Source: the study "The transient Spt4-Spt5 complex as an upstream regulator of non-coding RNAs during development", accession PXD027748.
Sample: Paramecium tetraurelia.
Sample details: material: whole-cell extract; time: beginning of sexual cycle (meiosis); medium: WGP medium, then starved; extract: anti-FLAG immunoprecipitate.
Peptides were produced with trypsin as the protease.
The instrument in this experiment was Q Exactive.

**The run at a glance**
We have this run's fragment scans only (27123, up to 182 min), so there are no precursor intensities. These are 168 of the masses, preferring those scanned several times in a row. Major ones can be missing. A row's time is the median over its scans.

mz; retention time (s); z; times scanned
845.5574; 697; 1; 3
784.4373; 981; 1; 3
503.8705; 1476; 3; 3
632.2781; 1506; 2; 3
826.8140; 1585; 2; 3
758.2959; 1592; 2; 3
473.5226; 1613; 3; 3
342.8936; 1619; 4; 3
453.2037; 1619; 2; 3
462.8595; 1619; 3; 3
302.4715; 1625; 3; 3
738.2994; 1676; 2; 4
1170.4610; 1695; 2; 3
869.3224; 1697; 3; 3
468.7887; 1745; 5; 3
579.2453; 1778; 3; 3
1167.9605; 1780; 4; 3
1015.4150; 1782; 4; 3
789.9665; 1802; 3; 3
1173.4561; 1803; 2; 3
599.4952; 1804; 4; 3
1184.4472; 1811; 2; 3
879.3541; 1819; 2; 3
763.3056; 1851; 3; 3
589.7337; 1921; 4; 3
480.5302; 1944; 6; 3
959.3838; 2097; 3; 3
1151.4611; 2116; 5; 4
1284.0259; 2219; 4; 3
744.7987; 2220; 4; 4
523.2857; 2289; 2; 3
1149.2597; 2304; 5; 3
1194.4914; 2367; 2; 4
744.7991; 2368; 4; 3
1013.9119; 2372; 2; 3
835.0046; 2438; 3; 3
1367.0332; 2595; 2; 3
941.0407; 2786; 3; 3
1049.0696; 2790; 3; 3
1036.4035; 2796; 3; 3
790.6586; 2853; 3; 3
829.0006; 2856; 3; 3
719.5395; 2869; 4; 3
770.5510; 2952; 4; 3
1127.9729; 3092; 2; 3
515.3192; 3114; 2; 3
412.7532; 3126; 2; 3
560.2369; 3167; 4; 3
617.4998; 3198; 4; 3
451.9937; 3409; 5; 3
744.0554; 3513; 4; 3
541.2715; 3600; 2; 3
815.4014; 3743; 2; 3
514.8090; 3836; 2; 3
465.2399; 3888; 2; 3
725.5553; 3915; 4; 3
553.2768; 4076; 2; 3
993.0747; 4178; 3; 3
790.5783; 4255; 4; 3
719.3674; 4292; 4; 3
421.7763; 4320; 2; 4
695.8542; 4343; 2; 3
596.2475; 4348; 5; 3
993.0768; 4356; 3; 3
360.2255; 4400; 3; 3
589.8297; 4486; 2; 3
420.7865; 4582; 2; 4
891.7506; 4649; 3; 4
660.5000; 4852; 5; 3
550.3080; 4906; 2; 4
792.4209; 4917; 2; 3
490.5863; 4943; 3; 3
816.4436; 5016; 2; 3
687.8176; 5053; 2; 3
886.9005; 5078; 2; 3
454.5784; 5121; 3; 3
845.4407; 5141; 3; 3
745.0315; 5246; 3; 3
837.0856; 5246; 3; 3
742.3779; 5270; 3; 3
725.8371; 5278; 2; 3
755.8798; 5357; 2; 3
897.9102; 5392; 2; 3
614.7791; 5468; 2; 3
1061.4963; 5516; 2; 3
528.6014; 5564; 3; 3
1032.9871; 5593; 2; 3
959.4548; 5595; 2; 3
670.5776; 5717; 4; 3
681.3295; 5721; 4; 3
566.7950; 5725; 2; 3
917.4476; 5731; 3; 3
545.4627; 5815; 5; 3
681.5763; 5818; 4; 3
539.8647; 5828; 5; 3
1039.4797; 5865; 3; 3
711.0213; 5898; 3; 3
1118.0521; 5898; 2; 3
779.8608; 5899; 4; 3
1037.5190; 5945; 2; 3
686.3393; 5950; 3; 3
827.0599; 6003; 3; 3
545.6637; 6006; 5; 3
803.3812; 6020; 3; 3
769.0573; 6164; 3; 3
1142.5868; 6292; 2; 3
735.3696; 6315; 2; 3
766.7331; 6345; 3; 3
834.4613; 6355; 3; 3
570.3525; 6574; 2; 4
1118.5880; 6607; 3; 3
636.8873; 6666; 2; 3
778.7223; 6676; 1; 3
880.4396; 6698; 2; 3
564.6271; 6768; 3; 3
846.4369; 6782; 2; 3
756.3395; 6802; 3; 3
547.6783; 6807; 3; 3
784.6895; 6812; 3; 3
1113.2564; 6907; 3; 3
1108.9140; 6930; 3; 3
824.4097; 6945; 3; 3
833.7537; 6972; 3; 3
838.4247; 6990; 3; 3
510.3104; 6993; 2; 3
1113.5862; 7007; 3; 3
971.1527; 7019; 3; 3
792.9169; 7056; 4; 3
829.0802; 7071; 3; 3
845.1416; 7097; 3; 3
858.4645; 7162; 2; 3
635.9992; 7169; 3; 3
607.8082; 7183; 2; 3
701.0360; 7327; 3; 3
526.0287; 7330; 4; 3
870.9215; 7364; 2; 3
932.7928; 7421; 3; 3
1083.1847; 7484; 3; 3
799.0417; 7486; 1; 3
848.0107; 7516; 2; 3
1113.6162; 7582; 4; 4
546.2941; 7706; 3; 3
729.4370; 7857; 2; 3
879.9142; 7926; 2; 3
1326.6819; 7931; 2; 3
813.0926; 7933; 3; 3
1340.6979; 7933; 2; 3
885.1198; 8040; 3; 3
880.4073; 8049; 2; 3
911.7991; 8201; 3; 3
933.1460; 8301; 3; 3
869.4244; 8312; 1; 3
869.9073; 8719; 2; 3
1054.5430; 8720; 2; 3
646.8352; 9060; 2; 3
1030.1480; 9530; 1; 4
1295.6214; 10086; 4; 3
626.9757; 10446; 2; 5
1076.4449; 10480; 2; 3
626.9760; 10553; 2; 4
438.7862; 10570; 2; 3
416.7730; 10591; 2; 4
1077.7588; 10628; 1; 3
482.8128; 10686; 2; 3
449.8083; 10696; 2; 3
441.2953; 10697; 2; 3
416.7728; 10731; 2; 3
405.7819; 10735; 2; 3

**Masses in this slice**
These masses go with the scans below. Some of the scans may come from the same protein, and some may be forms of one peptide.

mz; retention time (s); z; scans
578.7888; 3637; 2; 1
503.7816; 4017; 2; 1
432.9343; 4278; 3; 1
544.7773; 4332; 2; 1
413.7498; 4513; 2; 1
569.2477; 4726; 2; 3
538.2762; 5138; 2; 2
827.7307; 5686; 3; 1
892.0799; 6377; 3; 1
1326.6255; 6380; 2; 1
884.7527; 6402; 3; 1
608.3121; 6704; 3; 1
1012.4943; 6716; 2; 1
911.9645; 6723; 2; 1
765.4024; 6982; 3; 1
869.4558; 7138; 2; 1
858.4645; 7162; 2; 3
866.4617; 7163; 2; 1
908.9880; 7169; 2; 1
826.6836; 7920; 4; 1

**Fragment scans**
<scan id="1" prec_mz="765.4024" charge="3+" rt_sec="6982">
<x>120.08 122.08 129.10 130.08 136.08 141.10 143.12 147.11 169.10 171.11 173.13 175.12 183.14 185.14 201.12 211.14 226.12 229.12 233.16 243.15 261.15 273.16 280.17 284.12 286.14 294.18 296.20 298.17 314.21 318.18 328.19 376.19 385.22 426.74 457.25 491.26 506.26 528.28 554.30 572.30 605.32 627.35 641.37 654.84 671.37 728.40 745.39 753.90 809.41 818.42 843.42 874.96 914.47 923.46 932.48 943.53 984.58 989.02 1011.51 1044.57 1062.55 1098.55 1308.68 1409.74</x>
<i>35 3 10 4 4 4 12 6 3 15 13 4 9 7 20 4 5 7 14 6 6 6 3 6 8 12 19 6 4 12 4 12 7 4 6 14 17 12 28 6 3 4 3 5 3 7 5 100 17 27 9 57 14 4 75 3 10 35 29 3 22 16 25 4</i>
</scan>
Sequences that fit:
1. AVFLDLEPTVIDEVRTGTYR, 0.99
Protein: Tubulin alpha chain (alphaPT2, Q94713)
Assignments:
y1	175.12
y7++	426.74
y8++	491.26
y10++	605.32
y11	1308.68
y12	1409.74
y13++	753.90
y14++	818.42
y15++	874.96
y16++	932.48
y17++	989.02
y18++	1062.55
b2	171.11
b3	318.18
y13-NH3++	745.39
y14-H2O++	809.41
y16-H2O++	923.46
b5-H2O	528.28
b6-H2O	641.37
a2	143.12
int. TV-CO	173.13
int. TV	201.12
int. LD	229.12
int. TVI-H2O	296.20
int. TVI	314.21
int. VID	328.19
int. FLD	376.19
int. EVR	385.22
imm(F)	120.08
imm(Y)	136.08

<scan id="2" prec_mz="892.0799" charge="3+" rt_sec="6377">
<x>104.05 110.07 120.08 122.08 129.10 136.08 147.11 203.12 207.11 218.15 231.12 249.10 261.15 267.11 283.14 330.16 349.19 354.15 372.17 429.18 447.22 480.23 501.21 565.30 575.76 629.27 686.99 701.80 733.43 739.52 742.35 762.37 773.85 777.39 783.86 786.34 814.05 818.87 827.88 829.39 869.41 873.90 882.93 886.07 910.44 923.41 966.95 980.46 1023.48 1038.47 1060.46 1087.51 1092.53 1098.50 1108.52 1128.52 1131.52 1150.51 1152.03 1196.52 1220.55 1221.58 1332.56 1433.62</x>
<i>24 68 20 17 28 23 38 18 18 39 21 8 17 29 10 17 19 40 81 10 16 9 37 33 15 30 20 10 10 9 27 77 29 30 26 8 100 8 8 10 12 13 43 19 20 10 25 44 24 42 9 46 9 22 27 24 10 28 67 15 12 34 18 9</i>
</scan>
Sequences that fit: no confident match

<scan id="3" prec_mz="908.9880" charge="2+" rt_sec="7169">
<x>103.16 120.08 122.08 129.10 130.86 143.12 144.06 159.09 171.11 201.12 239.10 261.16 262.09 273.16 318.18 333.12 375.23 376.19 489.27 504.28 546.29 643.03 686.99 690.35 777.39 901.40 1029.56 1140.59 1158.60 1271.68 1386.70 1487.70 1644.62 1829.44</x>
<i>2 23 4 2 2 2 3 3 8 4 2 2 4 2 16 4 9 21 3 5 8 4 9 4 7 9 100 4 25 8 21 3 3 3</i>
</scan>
Sequences that fit:
1. AVFLDLEPTVIDEVRT, 0.99
Protein: Tubulin alpha chain (alphaPT2, Q94713)
Assignments:
y3	375.23
y4	504.28
y9	1029.56
y10	1158.60
y11	1271.68
y12	1386.70
b2	171.11
b3	318.18
b5	546.29
y10-H2O	1140.59
a2	143.12
int. TV	201.12
int. FL	261.16
int. FLD	376.19
int. FLDL	489.27
imm(F)	120.08

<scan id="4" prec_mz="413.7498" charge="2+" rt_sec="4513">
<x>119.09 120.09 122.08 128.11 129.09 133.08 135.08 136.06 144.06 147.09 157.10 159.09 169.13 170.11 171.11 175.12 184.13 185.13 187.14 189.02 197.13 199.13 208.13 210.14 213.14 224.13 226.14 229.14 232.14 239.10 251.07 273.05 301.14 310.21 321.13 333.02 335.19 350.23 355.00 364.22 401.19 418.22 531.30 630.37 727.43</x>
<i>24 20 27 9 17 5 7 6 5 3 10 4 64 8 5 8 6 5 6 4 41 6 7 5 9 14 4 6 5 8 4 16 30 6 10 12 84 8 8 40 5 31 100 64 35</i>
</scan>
Sequences that fit:
1. VPVLWGR, 0.99
Protein: 2-oxoglutarate dehydrogenase, mitochondrial (GSPATT00020020001, A0DTH2)
Assignments:
y1	175.12
y2	232.14
y3	418.22
y4	531.30
y5	630.37
y6	727.43
y6++	364.22
b2	197.13
y3-NH3	401.19
a2	169.13
int. PVL	310.21
imm(W)	159.09

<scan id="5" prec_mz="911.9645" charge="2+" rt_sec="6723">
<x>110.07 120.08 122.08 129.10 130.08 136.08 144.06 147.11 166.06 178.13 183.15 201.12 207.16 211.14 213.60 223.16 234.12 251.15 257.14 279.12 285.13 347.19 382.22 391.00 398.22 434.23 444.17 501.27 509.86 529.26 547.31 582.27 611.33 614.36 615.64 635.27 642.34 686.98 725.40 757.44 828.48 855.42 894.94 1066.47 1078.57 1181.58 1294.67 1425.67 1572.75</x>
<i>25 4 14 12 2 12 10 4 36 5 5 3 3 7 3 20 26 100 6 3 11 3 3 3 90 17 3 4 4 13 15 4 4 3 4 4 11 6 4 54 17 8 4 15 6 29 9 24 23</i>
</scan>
Sequences that fit:
1. IHFMLCSYAPIISAEK, 0.99
Protein: Tubulin alpha chain (alphaPT2, Q94713)
Assignments:
y1	147.11
y3	347.19
y4	434.23
y5	547.31
y7	757.44
y8	828.48
y10	1078.57
y11	1181.58
y12	1294.67
y14	1572.75
y15++	855.42
b2	251.15
b3	398.22
b4	529.26
b5	642.34
b9	1066.47
b10++	582.27
y1-H2O	129.10
a2	223.16
int. PI-CO	183.15
int. IS	201.12
int. PI	211.14
int. HF-CO	257.14
int. FM	279.12
int. HF	285.13
imm(H)	110.07
imm(F)	120.08
imm(Y)	136.08

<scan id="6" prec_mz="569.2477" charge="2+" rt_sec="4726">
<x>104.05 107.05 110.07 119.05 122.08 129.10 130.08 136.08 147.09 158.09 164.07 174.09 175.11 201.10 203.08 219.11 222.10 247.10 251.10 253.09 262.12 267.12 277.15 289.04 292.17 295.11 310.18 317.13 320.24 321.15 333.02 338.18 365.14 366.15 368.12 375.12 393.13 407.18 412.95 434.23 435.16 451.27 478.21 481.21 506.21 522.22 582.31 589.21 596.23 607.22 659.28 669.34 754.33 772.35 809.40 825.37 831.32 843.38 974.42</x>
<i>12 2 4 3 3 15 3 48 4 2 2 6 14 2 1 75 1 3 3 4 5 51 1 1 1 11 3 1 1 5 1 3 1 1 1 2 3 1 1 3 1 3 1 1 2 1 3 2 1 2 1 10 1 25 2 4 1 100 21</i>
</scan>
Sequences that fit:
1. YMACSMLYR, 0.99
Protein: Tubulin alpha chain (alphaPT2, Q94713)
Assignments:
y2	338.18
y3	451.27
y4	582.31
y5	669.34
y6	772.35
y7	843.38
y8	974.42
b2	295.11
b3	366.15
y1-NH3	158.09
y2-NH3	321.15
y6-H2O	754.33
y7-H2O	825.37
a2	267.12
int. MA	203.08
int. MACS	393.13
imm(M)	104.05
imm(Y)	136.08

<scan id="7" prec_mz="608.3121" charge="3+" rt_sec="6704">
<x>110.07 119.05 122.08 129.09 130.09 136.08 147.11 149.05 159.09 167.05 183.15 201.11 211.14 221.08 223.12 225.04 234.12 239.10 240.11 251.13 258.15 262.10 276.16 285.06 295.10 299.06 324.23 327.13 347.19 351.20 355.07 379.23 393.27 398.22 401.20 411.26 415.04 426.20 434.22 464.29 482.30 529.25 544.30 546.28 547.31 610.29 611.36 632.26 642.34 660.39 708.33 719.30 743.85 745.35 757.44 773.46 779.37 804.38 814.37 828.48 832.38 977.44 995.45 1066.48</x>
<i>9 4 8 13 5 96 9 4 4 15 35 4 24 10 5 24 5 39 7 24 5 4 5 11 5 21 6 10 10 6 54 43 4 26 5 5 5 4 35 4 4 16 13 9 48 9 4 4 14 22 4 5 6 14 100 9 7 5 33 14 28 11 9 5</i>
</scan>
The same neutral mass as scan 5, at another charge and at about the same time. The peaks in common include that scan's b5, b9, y1, y3, y4, y5, y7 and y8.
Sequences that fit:
1. IHFMLCSYAPIISAEK, 0.99
Protein: Tubulin alpha chain (alphaPT2, Q94713)
Assignments:
y1	147.11
y2	276.16
y3	347.19
y4	434.22
y5	547.31
y6	660.39
y7	757.44
y7++	379.23
y8	828.48
b3	398.22
b4	529.25
b5	642.34
b6	745.35
b7	832.38
b8	995.45
b9	1066.48
y1-NH3	130.09
y2-H2O	258.15
b7-H2O	814.37
b8-H2O	977.44
int. PI-CO	183.15
int. PI	211.14
int. PII	324.23
int. ISAE	401.20
int. PIIS	411.26
int. PIISA	482.30
imm(H)	110.07
imm(Y)	136.08

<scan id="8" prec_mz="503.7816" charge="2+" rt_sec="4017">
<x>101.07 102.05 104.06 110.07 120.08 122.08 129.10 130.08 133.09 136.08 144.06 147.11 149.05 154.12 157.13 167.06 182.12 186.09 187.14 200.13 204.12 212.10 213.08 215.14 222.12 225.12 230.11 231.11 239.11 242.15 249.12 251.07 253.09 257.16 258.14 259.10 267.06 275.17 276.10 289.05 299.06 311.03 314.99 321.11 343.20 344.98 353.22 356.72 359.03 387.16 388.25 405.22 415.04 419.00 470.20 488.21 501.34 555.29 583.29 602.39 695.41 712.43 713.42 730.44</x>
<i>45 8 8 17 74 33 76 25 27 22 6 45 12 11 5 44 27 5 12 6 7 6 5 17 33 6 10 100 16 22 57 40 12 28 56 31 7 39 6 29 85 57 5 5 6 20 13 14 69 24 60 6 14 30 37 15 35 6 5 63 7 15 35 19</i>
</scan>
Sequences that fit:
1. EFQTLLQK, 0.98
Protein: 2-oxoglutarate dehydrogenase, mitochondrial (GSPATT00020020001, A0DTH2)
Assignments:
y1	147.11
y2	275.17
y3	388.25
y4	501.34
y5	602.39
y6	730.44
y1-NH3	130.08
y2-H2O	257.16
y2-NH3	258.14
y6-H2O	712.43
y6-NH3	713.42
y6-H2O++	356.72
b3-H2O	387.16
b4-H2O	488.21
a2	249.12
int. QTL	343.20
imm(Q)	101.07
imm(F)	120.08

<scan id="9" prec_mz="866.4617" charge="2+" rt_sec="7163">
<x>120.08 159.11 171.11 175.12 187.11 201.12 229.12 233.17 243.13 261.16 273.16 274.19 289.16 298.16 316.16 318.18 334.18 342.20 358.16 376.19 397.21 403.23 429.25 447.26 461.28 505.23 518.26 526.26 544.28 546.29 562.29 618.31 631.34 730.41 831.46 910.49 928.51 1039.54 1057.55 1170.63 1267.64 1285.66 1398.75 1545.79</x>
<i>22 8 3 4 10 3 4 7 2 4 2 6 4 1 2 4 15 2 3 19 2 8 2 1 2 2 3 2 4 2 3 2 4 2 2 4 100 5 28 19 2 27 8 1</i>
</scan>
Sequences that fit:
1. SVFLDLEPTVIDEVR, 0.99
Protein: a variant or close relative of Tubulin alpha chain (alphaPT2, Q94713)
Assignments:
y1	175.12
y2	274.19
y3	403.23
y4	518.26
y5	631.34
y6	730.41
y7	831.46
y8	928.51
y9	1057.55
y10	1170.63
y11	1285.66
y12	1398.75
b2	187.11
b3	334.18
b4	447.26
b5	562.29
y9-H2O	1039.54
b3-H2O	316.16
b4-H2O	429.25
b5-H2O	544.28
a2	159.11
int. TV	201.12
int. LD	229.12
int. FL-CO	233.17
int. LE	243.13
int. FL	261.16
int. LDL	342.20
int. DLE	358.16
int. FLD	376.19
imm(F)	120.08

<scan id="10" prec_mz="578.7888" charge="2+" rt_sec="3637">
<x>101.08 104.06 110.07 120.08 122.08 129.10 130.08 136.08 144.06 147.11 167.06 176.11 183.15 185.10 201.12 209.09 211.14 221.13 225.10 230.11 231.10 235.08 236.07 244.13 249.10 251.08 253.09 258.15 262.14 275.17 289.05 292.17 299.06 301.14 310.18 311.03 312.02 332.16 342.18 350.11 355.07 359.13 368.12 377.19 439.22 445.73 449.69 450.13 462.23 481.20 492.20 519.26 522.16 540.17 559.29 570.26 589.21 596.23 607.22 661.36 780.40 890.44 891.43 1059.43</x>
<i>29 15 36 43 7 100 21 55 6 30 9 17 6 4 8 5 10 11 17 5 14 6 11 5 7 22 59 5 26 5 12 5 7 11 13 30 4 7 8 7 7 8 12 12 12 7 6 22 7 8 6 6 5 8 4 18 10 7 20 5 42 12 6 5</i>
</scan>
Sequences that fit:
1. FTQPIMYEK, 0.98
Protein: 2-oxoglutarate dehydrogenase, mitochondrial (GSPATT00020020001, A0DTH2)
Assignments:
y1	147.11
y3	439.22
y4	570.26
y6	780.40
b3	377.19
y1-H2O	129.10
y1-NH3	130.08
y2-H2O	258.15
y7-H2O	890.44
y7-NH3	891.43
y7-H2O++	445.73
a2	221.13
int. PIM	342.18
imm(F)	120.08
imm(Y)	136.08

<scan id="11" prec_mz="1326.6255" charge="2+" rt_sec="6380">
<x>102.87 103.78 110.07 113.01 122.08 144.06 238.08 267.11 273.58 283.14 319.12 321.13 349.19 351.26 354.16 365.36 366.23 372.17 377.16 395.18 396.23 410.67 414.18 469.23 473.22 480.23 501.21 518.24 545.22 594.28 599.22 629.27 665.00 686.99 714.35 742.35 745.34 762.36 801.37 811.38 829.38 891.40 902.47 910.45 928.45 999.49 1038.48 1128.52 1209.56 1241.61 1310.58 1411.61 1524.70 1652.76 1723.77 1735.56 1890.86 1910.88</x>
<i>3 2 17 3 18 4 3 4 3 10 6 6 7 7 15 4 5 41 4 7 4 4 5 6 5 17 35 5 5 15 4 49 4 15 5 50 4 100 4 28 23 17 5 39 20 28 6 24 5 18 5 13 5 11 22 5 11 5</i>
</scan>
Sequences that fit:
1. AYHEQLSVAEITNSAFEPANMMAK, 0.99
Protein: Tubulin alpha chain (alphaPT2, Q94713)
Assignments:
y3	349.19
y4	480.23
y5	594.28
y7	762.36
y8	891.40
y9	1038.48
y12	1310.58
y13	1411.61
y14	1524.70
y18	1910.88
y22++	1209.56
b3	372.17
b4	501.21
b5	629.27
b6	742.35
b7	829.38
b8	928.45
b9	999.49
b10	1128.52
b11	1241.61
b17	1890.86
y7-NH3	745.34
b3-H2O	354.16
b7-H2O	811.38
b8-H2O	910.45
a6	714.35
int. PAN	283.14
int. PANM	414.18
int. PANMM	545.22
imm(H)	110.07

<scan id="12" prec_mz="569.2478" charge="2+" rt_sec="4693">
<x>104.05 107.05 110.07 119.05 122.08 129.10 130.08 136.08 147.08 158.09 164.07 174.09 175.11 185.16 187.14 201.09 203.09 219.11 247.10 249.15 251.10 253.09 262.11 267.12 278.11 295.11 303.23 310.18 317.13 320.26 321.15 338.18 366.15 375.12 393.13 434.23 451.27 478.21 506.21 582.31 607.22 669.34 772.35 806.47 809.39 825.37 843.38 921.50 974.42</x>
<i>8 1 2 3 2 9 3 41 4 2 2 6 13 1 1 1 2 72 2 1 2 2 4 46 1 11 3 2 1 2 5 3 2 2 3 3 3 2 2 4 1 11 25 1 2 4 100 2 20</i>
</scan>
The same precursor as scan 6. Recurring here: that scan's b3, y2, y3, y4, y5, y6, y7 and y8.
Sequences that fit:
1. YMACSMLYR, 0.99
Protein: Tubulin alpha chain (alphaPT2, Q94713)
Assignments:
y2	338.18
y3	451.27
y4	582.31
y5	669.34
y6	772.35
y7	843.38
y8	974.42
b2	295.11
b3	366.15
y1-NH3	158.09
y2-NH3	321.15
y7-H2O	825.37
a2	267.12
int. MA	203.09
int. MACS	393.13
imm(M)	104.05
imm(Y)	136.08

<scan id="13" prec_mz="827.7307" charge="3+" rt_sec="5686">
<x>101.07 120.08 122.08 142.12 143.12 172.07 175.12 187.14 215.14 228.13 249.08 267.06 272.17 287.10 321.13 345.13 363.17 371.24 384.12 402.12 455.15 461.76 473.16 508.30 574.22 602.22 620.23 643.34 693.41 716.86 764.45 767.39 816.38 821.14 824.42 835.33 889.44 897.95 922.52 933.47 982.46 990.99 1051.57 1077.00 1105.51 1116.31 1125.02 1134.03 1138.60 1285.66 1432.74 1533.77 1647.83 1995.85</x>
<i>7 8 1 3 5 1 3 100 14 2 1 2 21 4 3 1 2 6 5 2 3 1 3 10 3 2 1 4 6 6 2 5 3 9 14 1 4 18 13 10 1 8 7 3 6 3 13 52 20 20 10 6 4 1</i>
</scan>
Sequences that fit:
1. TIGGGDDAFNTFFSETGAGKHVPR, 0.99
Protein: Tubulin alpha chain (alphaPT2, Q94713)
Assignments:
y1	175.12
y2	272.17
y3	371.24
y4	508.30
y6	693.41
y7	764.45
y9	922.52
y9++	461.76
y10	1051.57
y11	1138.60
y12	1285.66
y12++	643.34
y13	1432.74
y13++	716.86
y14	1533.77
y14++	767.39
y15	1647.83
y15++	824.42
y16++	897.95
y17++	933.47
y18++	990.99
y20++	1077.00
y22++	1134.03
b2	215.14
b22++	1105.51
y16-NH3++	889.44
y18-NH3++	982.46
y22-H2O++	1125.02
a2	187.14
int. GGG	172.07
int. IGG	228.13
int. GGGD	287.10
int. FNT	363.17
imm(F)	120.08

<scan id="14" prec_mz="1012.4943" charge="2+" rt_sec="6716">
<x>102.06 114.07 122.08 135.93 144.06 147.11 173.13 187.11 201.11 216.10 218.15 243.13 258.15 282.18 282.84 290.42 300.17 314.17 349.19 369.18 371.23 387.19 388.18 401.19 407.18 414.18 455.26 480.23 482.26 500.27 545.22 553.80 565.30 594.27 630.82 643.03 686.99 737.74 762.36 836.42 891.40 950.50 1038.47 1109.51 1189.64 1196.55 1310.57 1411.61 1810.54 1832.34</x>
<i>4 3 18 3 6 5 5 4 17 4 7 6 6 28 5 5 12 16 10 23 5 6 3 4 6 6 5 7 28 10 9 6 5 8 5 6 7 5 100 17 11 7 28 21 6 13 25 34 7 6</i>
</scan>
Compared with scan 11, this peptide measures about 628.26 Da lighter. Shared peaks include scan 11's y3, y4, y5, y7, y8, y9, y12 and y13. Moved by the same mass: that scan's b9 to 371.23 (b4 here), b10 to 500.27 (b5 here).
Sequences that fit:
1. LSVAEITNSAFEPANMMAK, 0.99
Protein: Tubulin alpha chain (alphaPT2, Q94713)
Assignments:
y1	147.11
y2	218.15
y3	349.19
y4	480.23
y5	594.27
y7	762.36
y8	891.40
y9	1038.47
y10	1109.51
y11	1196.55
y12	1310.57
y13	1411.61
b4	371.23
b5	500.27
b3-H2O	282.18
b5-H2O	482.26
a2	173.13
int. SV	187.11
int. TN	216.10
int. EI	243.13
int. SVA	258.15
int. AEI	314.17
int. SVAE	387.19
int. PANM	414.18
int. PANMM	545.22
imm(E)	102.06

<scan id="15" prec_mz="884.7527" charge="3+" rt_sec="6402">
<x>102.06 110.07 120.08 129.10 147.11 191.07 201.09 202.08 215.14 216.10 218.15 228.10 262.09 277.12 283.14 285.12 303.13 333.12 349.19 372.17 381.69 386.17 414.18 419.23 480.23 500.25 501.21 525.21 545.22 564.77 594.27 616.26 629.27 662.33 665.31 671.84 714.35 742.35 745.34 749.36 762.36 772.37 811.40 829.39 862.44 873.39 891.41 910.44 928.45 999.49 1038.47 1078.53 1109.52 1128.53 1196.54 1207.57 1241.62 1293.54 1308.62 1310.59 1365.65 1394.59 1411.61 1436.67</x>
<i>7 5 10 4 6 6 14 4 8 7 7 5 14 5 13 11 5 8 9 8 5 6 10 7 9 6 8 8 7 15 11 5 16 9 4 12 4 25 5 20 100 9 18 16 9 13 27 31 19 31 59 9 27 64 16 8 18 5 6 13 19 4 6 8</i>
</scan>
The same neutral mass as scan 11, in a different charge state and at about the same time. The peaks in common include scan 11's b11, y3, y4, y5, y7, y8, y9 and y12.
Sequences that fit:
1. AYHEQLSVAEITNSAFEPANMMAK, 0.99
Protein: Tubulin alpha chain (alphaPT2, Q94713)
Assignments:
y1	147.11
y2	218.15
y3	349.19
y4	480.23
y5	594.27
y6	665.31
y7	762.36
y7++	381.69
y8	891.41
y9	1038.47
y10	1109.52
y11	1196.54
y12	1310.59
b3	372.17
b4	501.21
b5	629.27
b6	742.35
b7	829.39
b8	928.45
b9	999.49
b9++	500.25
b10	1128.53
b10++	564.77
b11	1241.62
b12++	671.84
b14++	772.37
y1-H2O	129.10
y7-NH3	745.34
y8-H2O	873.39
y13-NH3	1394.59
b8-H2O	910.44
int. AE	201.09
int. IT	215.14
int. TN	216.10
int. FE	277.12
int. PAN	283.14
int. TNS-H2O	285.12
int. TNS	303.13
int. PANM	414.18
int. PANMM	545.22
int. PANMMA	616.26
imm(H)	110.07
imm(F)	120.08
Probably co-isolated: SCAAAGTECLISGWGNTK (2+, m/z 884.90): b3 262.09, b4 333.12, y4 419.23, y6 662.33, y7 749.36, y8 862.44, y10 1078.53, y12 1308.62, y13 1365.65

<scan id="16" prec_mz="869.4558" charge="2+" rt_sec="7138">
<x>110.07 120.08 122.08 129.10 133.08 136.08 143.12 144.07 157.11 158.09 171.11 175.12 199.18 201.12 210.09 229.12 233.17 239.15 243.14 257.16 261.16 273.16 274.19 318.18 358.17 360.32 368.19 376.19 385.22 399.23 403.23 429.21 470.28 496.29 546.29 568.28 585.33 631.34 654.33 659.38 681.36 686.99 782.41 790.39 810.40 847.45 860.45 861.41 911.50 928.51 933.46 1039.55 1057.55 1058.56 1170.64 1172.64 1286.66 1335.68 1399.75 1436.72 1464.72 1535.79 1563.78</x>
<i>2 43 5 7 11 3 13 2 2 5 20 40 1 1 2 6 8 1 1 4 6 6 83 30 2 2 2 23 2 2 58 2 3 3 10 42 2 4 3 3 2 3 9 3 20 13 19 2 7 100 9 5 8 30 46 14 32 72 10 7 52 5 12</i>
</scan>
Relative to scan 1, the neutral mass is about 556.29 Da lighter. Shared peaks include scan 1's b2, b3 and y1. Shifted by that mass, divided by the ion's charge: that scan's y16++ to 654.33 (y11++ here).
Sequences that fit:
1. AVFLDLEPTVIDEVR, carrying a sodium ion in place of a proton (+21.982 Da) at an undetermined site, 0.90
Protein: Tubulin alpha chain (alphaPT2, Q94713)
Assignments:
y1	175.12
y2	274.19
y3	403.23
y5	631.34
y8	928.51
y9	1057.55
y10	1170.64
y11++	654.33
b2	171.11
b3	318.18
b5	568.28
b6	681.36
b7	810.40
b12	1335.68
b13	1464.72
b14	1563.78
y1-H2O	157.11
y1-NH3	158.09
y2-NH3	257.16
y3-H2O	385.22
y9-H2O	1039.55
a2	143.12
a7	782.41
precursor-H2O++	860.45
int. TV	201.12
int. ID	229.12
int. FL-CO	233.17
int. LE	243.14
int. FL	261.16
imm(F)	120.08

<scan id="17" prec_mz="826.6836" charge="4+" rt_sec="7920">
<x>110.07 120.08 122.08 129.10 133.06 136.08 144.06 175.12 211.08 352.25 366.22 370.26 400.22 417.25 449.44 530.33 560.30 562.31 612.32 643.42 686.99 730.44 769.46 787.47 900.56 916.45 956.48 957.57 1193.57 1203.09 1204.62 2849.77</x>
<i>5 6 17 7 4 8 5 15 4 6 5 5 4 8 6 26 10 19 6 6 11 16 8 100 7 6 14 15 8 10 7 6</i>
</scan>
Sequences that fit:
1. KLADNCTGLQGFLVFHSVGGGTGSGLGSLLLER, 0.90
Protein: Tubulin alpha chain (alphaPT2, Q94713)
Assignments:
y1	175.12
y3	417.25
y4	530.33
y5	643.42
y6	730.44
y7	787.47
y8	900.56
y9	957.57
b9	916.45
y3-NH3	400.22
y7-H2O	769.46
b25-H2O++	1193.57
imm(H)	110.07
imm(F)	120.08

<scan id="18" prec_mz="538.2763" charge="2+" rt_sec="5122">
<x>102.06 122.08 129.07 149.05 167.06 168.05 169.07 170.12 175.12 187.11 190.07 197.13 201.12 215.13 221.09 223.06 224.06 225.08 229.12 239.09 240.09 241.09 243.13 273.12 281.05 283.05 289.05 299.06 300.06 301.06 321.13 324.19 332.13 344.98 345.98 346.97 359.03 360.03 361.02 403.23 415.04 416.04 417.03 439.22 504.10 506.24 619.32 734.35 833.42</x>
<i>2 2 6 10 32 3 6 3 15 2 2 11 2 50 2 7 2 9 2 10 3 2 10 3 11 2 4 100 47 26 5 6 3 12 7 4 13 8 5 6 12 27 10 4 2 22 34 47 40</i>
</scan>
Sequences that fit:
1. EIVDLCLDR, 0.99
Protein: Tubulin alpha chain (alphaPT2, Q94713)
Assignments:
y1	175.12
y3	403.23
y4	506.24
y5	619.32
y6	734.35
y7	833.42
b2	243.13
y2-NH3	273.12
b3-H2O	324.19
b4-H2O	439.22
a1	102.06
int. DLC	332.13

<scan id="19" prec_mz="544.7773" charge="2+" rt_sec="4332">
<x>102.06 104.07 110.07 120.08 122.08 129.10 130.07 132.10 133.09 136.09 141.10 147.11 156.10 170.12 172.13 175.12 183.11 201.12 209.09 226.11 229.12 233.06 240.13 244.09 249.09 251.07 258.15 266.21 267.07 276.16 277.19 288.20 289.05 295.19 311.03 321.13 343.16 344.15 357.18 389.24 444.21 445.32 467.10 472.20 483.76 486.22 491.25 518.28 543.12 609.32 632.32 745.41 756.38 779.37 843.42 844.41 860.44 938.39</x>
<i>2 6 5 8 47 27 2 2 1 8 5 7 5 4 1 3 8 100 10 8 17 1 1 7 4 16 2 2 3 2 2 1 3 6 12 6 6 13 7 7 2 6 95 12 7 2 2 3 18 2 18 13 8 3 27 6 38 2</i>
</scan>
Sequences that fit:
1. DLDINELEK, 0.50
2. DIDINEIEK, 0.50
The sequence fits with Ile and with Leu.
Protein: FAM50A/XAP5 C-terminal domain-containing protein (GSPATT00023015001, A0E3H5)
Assignments for the first candidate:
y1	147.11
y2	276.16
y3	389.24
y4	518.28
y5	632.32
y6	745.41
y7	860.44
b2	229.12
b3	344.15
y1-H2O	129.10
y2-H2O	258.15
y7-NH3	843.42
a2	201.12
int. DIN	343.16
int. INE	357.18
int. DINE	472.20
int. NELE	486.22
imm(E)	102.06

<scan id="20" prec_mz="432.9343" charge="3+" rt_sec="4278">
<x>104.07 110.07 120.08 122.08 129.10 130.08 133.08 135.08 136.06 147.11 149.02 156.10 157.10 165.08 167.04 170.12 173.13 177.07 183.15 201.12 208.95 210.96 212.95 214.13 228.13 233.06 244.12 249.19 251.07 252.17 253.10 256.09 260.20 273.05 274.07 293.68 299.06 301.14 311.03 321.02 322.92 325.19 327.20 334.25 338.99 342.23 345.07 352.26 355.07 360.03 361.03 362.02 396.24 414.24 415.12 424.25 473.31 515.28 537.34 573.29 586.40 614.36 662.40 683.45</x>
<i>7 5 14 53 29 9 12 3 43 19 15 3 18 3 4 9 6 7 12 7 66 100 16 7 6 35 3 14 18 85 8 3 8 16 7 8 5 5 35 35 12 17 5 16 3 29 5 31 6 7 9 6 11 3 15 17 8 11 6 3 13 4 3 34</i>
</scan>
Sequences that fit:
1. IKDTGVPLNVLK, 0.90
Protein: 2-oxoglutarate dehydrogenase, mitochondrial (GSPATT00020020001, A0DTH2)
Assignments:
y1	147.11
y2	260.20
y4	473.31
y5	586.40
y6	683.45
y6++	342.23
b5	515.28
b6	614.36

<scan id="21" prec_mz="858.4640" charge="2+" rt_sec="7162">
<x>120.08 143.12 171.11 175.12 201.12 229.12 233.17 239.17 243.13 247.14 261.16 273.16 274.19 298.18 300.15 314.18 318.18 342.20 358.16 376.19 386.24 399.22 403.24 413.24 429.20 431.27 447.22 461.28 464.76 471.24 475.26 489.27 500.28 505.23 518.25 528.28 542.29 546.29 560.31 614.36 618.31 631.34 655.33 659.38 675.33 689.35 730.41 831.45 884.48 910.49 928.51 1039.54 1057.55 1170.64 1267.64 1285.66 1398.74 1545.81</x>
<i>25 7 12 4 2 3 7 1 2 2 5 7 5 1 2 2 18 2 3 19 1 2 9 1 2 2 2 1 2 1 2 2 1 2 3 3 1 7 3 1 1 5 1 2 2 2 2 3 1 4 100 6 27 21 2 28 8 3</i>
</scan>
Relative to scan 16, the neutral mass is about 21.98 Da lighter. Shared peaks include that scan's b3, y1, y2, y3, y5, y8, y9 and y10. Moved by the same mass: that scan's b5 to 546.29, b6 to 659.38.
Sequences that fit:
1. AVFLDLEPTVIDEVR, 0.99
Protein: Tubulin alpha chain (alphaPT2, Q94713)
Assignments:
y1	175.12
y2	274.19
y3	403.24
y4	518.25
y5	631.34
y6	730.41
y7	831.45
y8	928.51
y8++	464.76
y9	1057.55
y10	1170.64
y11	1285.66
y12	1398.74
y13	1545.81
b2	171.11
b3	318.18
b4	431.27
b5	546.29
b6	659.38
y8-H2O	910.49
y9-H2O	1039.54
y11-H2O	1267.64
b5-H2O	528.28
a2	143.12
int. LD	229.12
int. FL-CO	233.17
int. LE	243.13
int. VF	247.14
int. FL	261.16
int. PTV	298.18
int. LDL	342.20
int. DLE	358.16
int. FLD	376.19
int. LDLE	471.24
int. VFLD	475.26
int. FLDL	489.27
int. PTVIDE	655.33
imm(F)	120.08

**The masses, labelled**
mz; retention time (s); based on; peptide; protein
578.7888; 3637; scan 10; FTQPIMYEK; 2-oxoglutarate dehydrogenase, mitochondrial (A0DTH2)
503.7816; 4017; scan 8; EFQTLLQK; 2-oxoglutarate dehydrogenase, mitochondrial (A0DTH2)
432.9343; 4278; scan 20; IKDTGVPLNVLK; 2-oxoglutarate dehydrogenase, mitochondrial (A0DTH2)
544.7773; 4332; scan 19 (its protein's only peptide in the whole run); DLDINELEK (I or L uncertain); FAM50A/XAP5 C-terminal domain-containing protein (A0E3H5) (rests on one peptide)
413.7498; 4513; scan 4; VPVLWGR; 2-oxoglutarate dehydrogenase, mitochondrial (A0DTH2)
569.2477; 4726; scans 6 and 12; YMACSMLYR; alphaPT2
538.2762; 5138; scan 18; EIVDLCLDR; alphaPT2
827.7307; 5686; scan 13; TIGGGDDAFNTFFSETGAGKHVPR; alphaPT2
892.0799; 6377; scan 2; no label; -
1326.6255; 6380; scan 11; AYHEQLSVAEITNSAFEPANMMAK; alphaPT2
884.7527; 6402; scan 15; AYHEQLSVAEITNSAFEPANMMAK; alphaPT2
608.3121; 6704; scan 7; IHFMLCSYAPIISAEK; alphaPT2
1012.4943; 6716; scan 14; LSVAEITNSAFEPANMMAK; alphaPT2
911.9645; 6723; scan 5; IHFMLCSYAPIISAEK; alphaPT2
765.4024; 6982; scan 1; AVFLDLEPTVIDEVRTGTYR; alphaPT2
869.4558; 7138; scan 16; AVFLDLEPTVIDEVR, carrying a sodium ion in place of a proton (+21.982 Da) at an undetermined site; alphaPT2
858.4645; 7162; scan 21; AVFLDLEPTVIDEVR; alphaPT2
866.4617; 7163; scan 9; SVFLDLEPTVIDEVR; a variant or close relative of alphaPT2
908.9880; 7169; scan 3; AVFLDLEPTVIDEVRT; alphaPT2
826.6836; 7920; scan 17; KLADNCTGLQGFLVFHSVGGGTGSGLGSLLLER; alphaPT2

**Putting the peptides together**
- Scans 1, 3, 5, 6, 7, 9, 11, 12, 13, 14, 15, 16, 17, 18 and 21: 11 peptides of Tubulin alpha chain (alphaPT2, Q94713) or of its close relatives.
- Scans 4, 8, 10 and 20: 4 peptides of 2-oxoglutarate dehydrogenase, mitochondrial (GSPATT00020020001, A0DTH2). These scans cover residues 482-490, 554-572 and 967-974 of its 978 residues.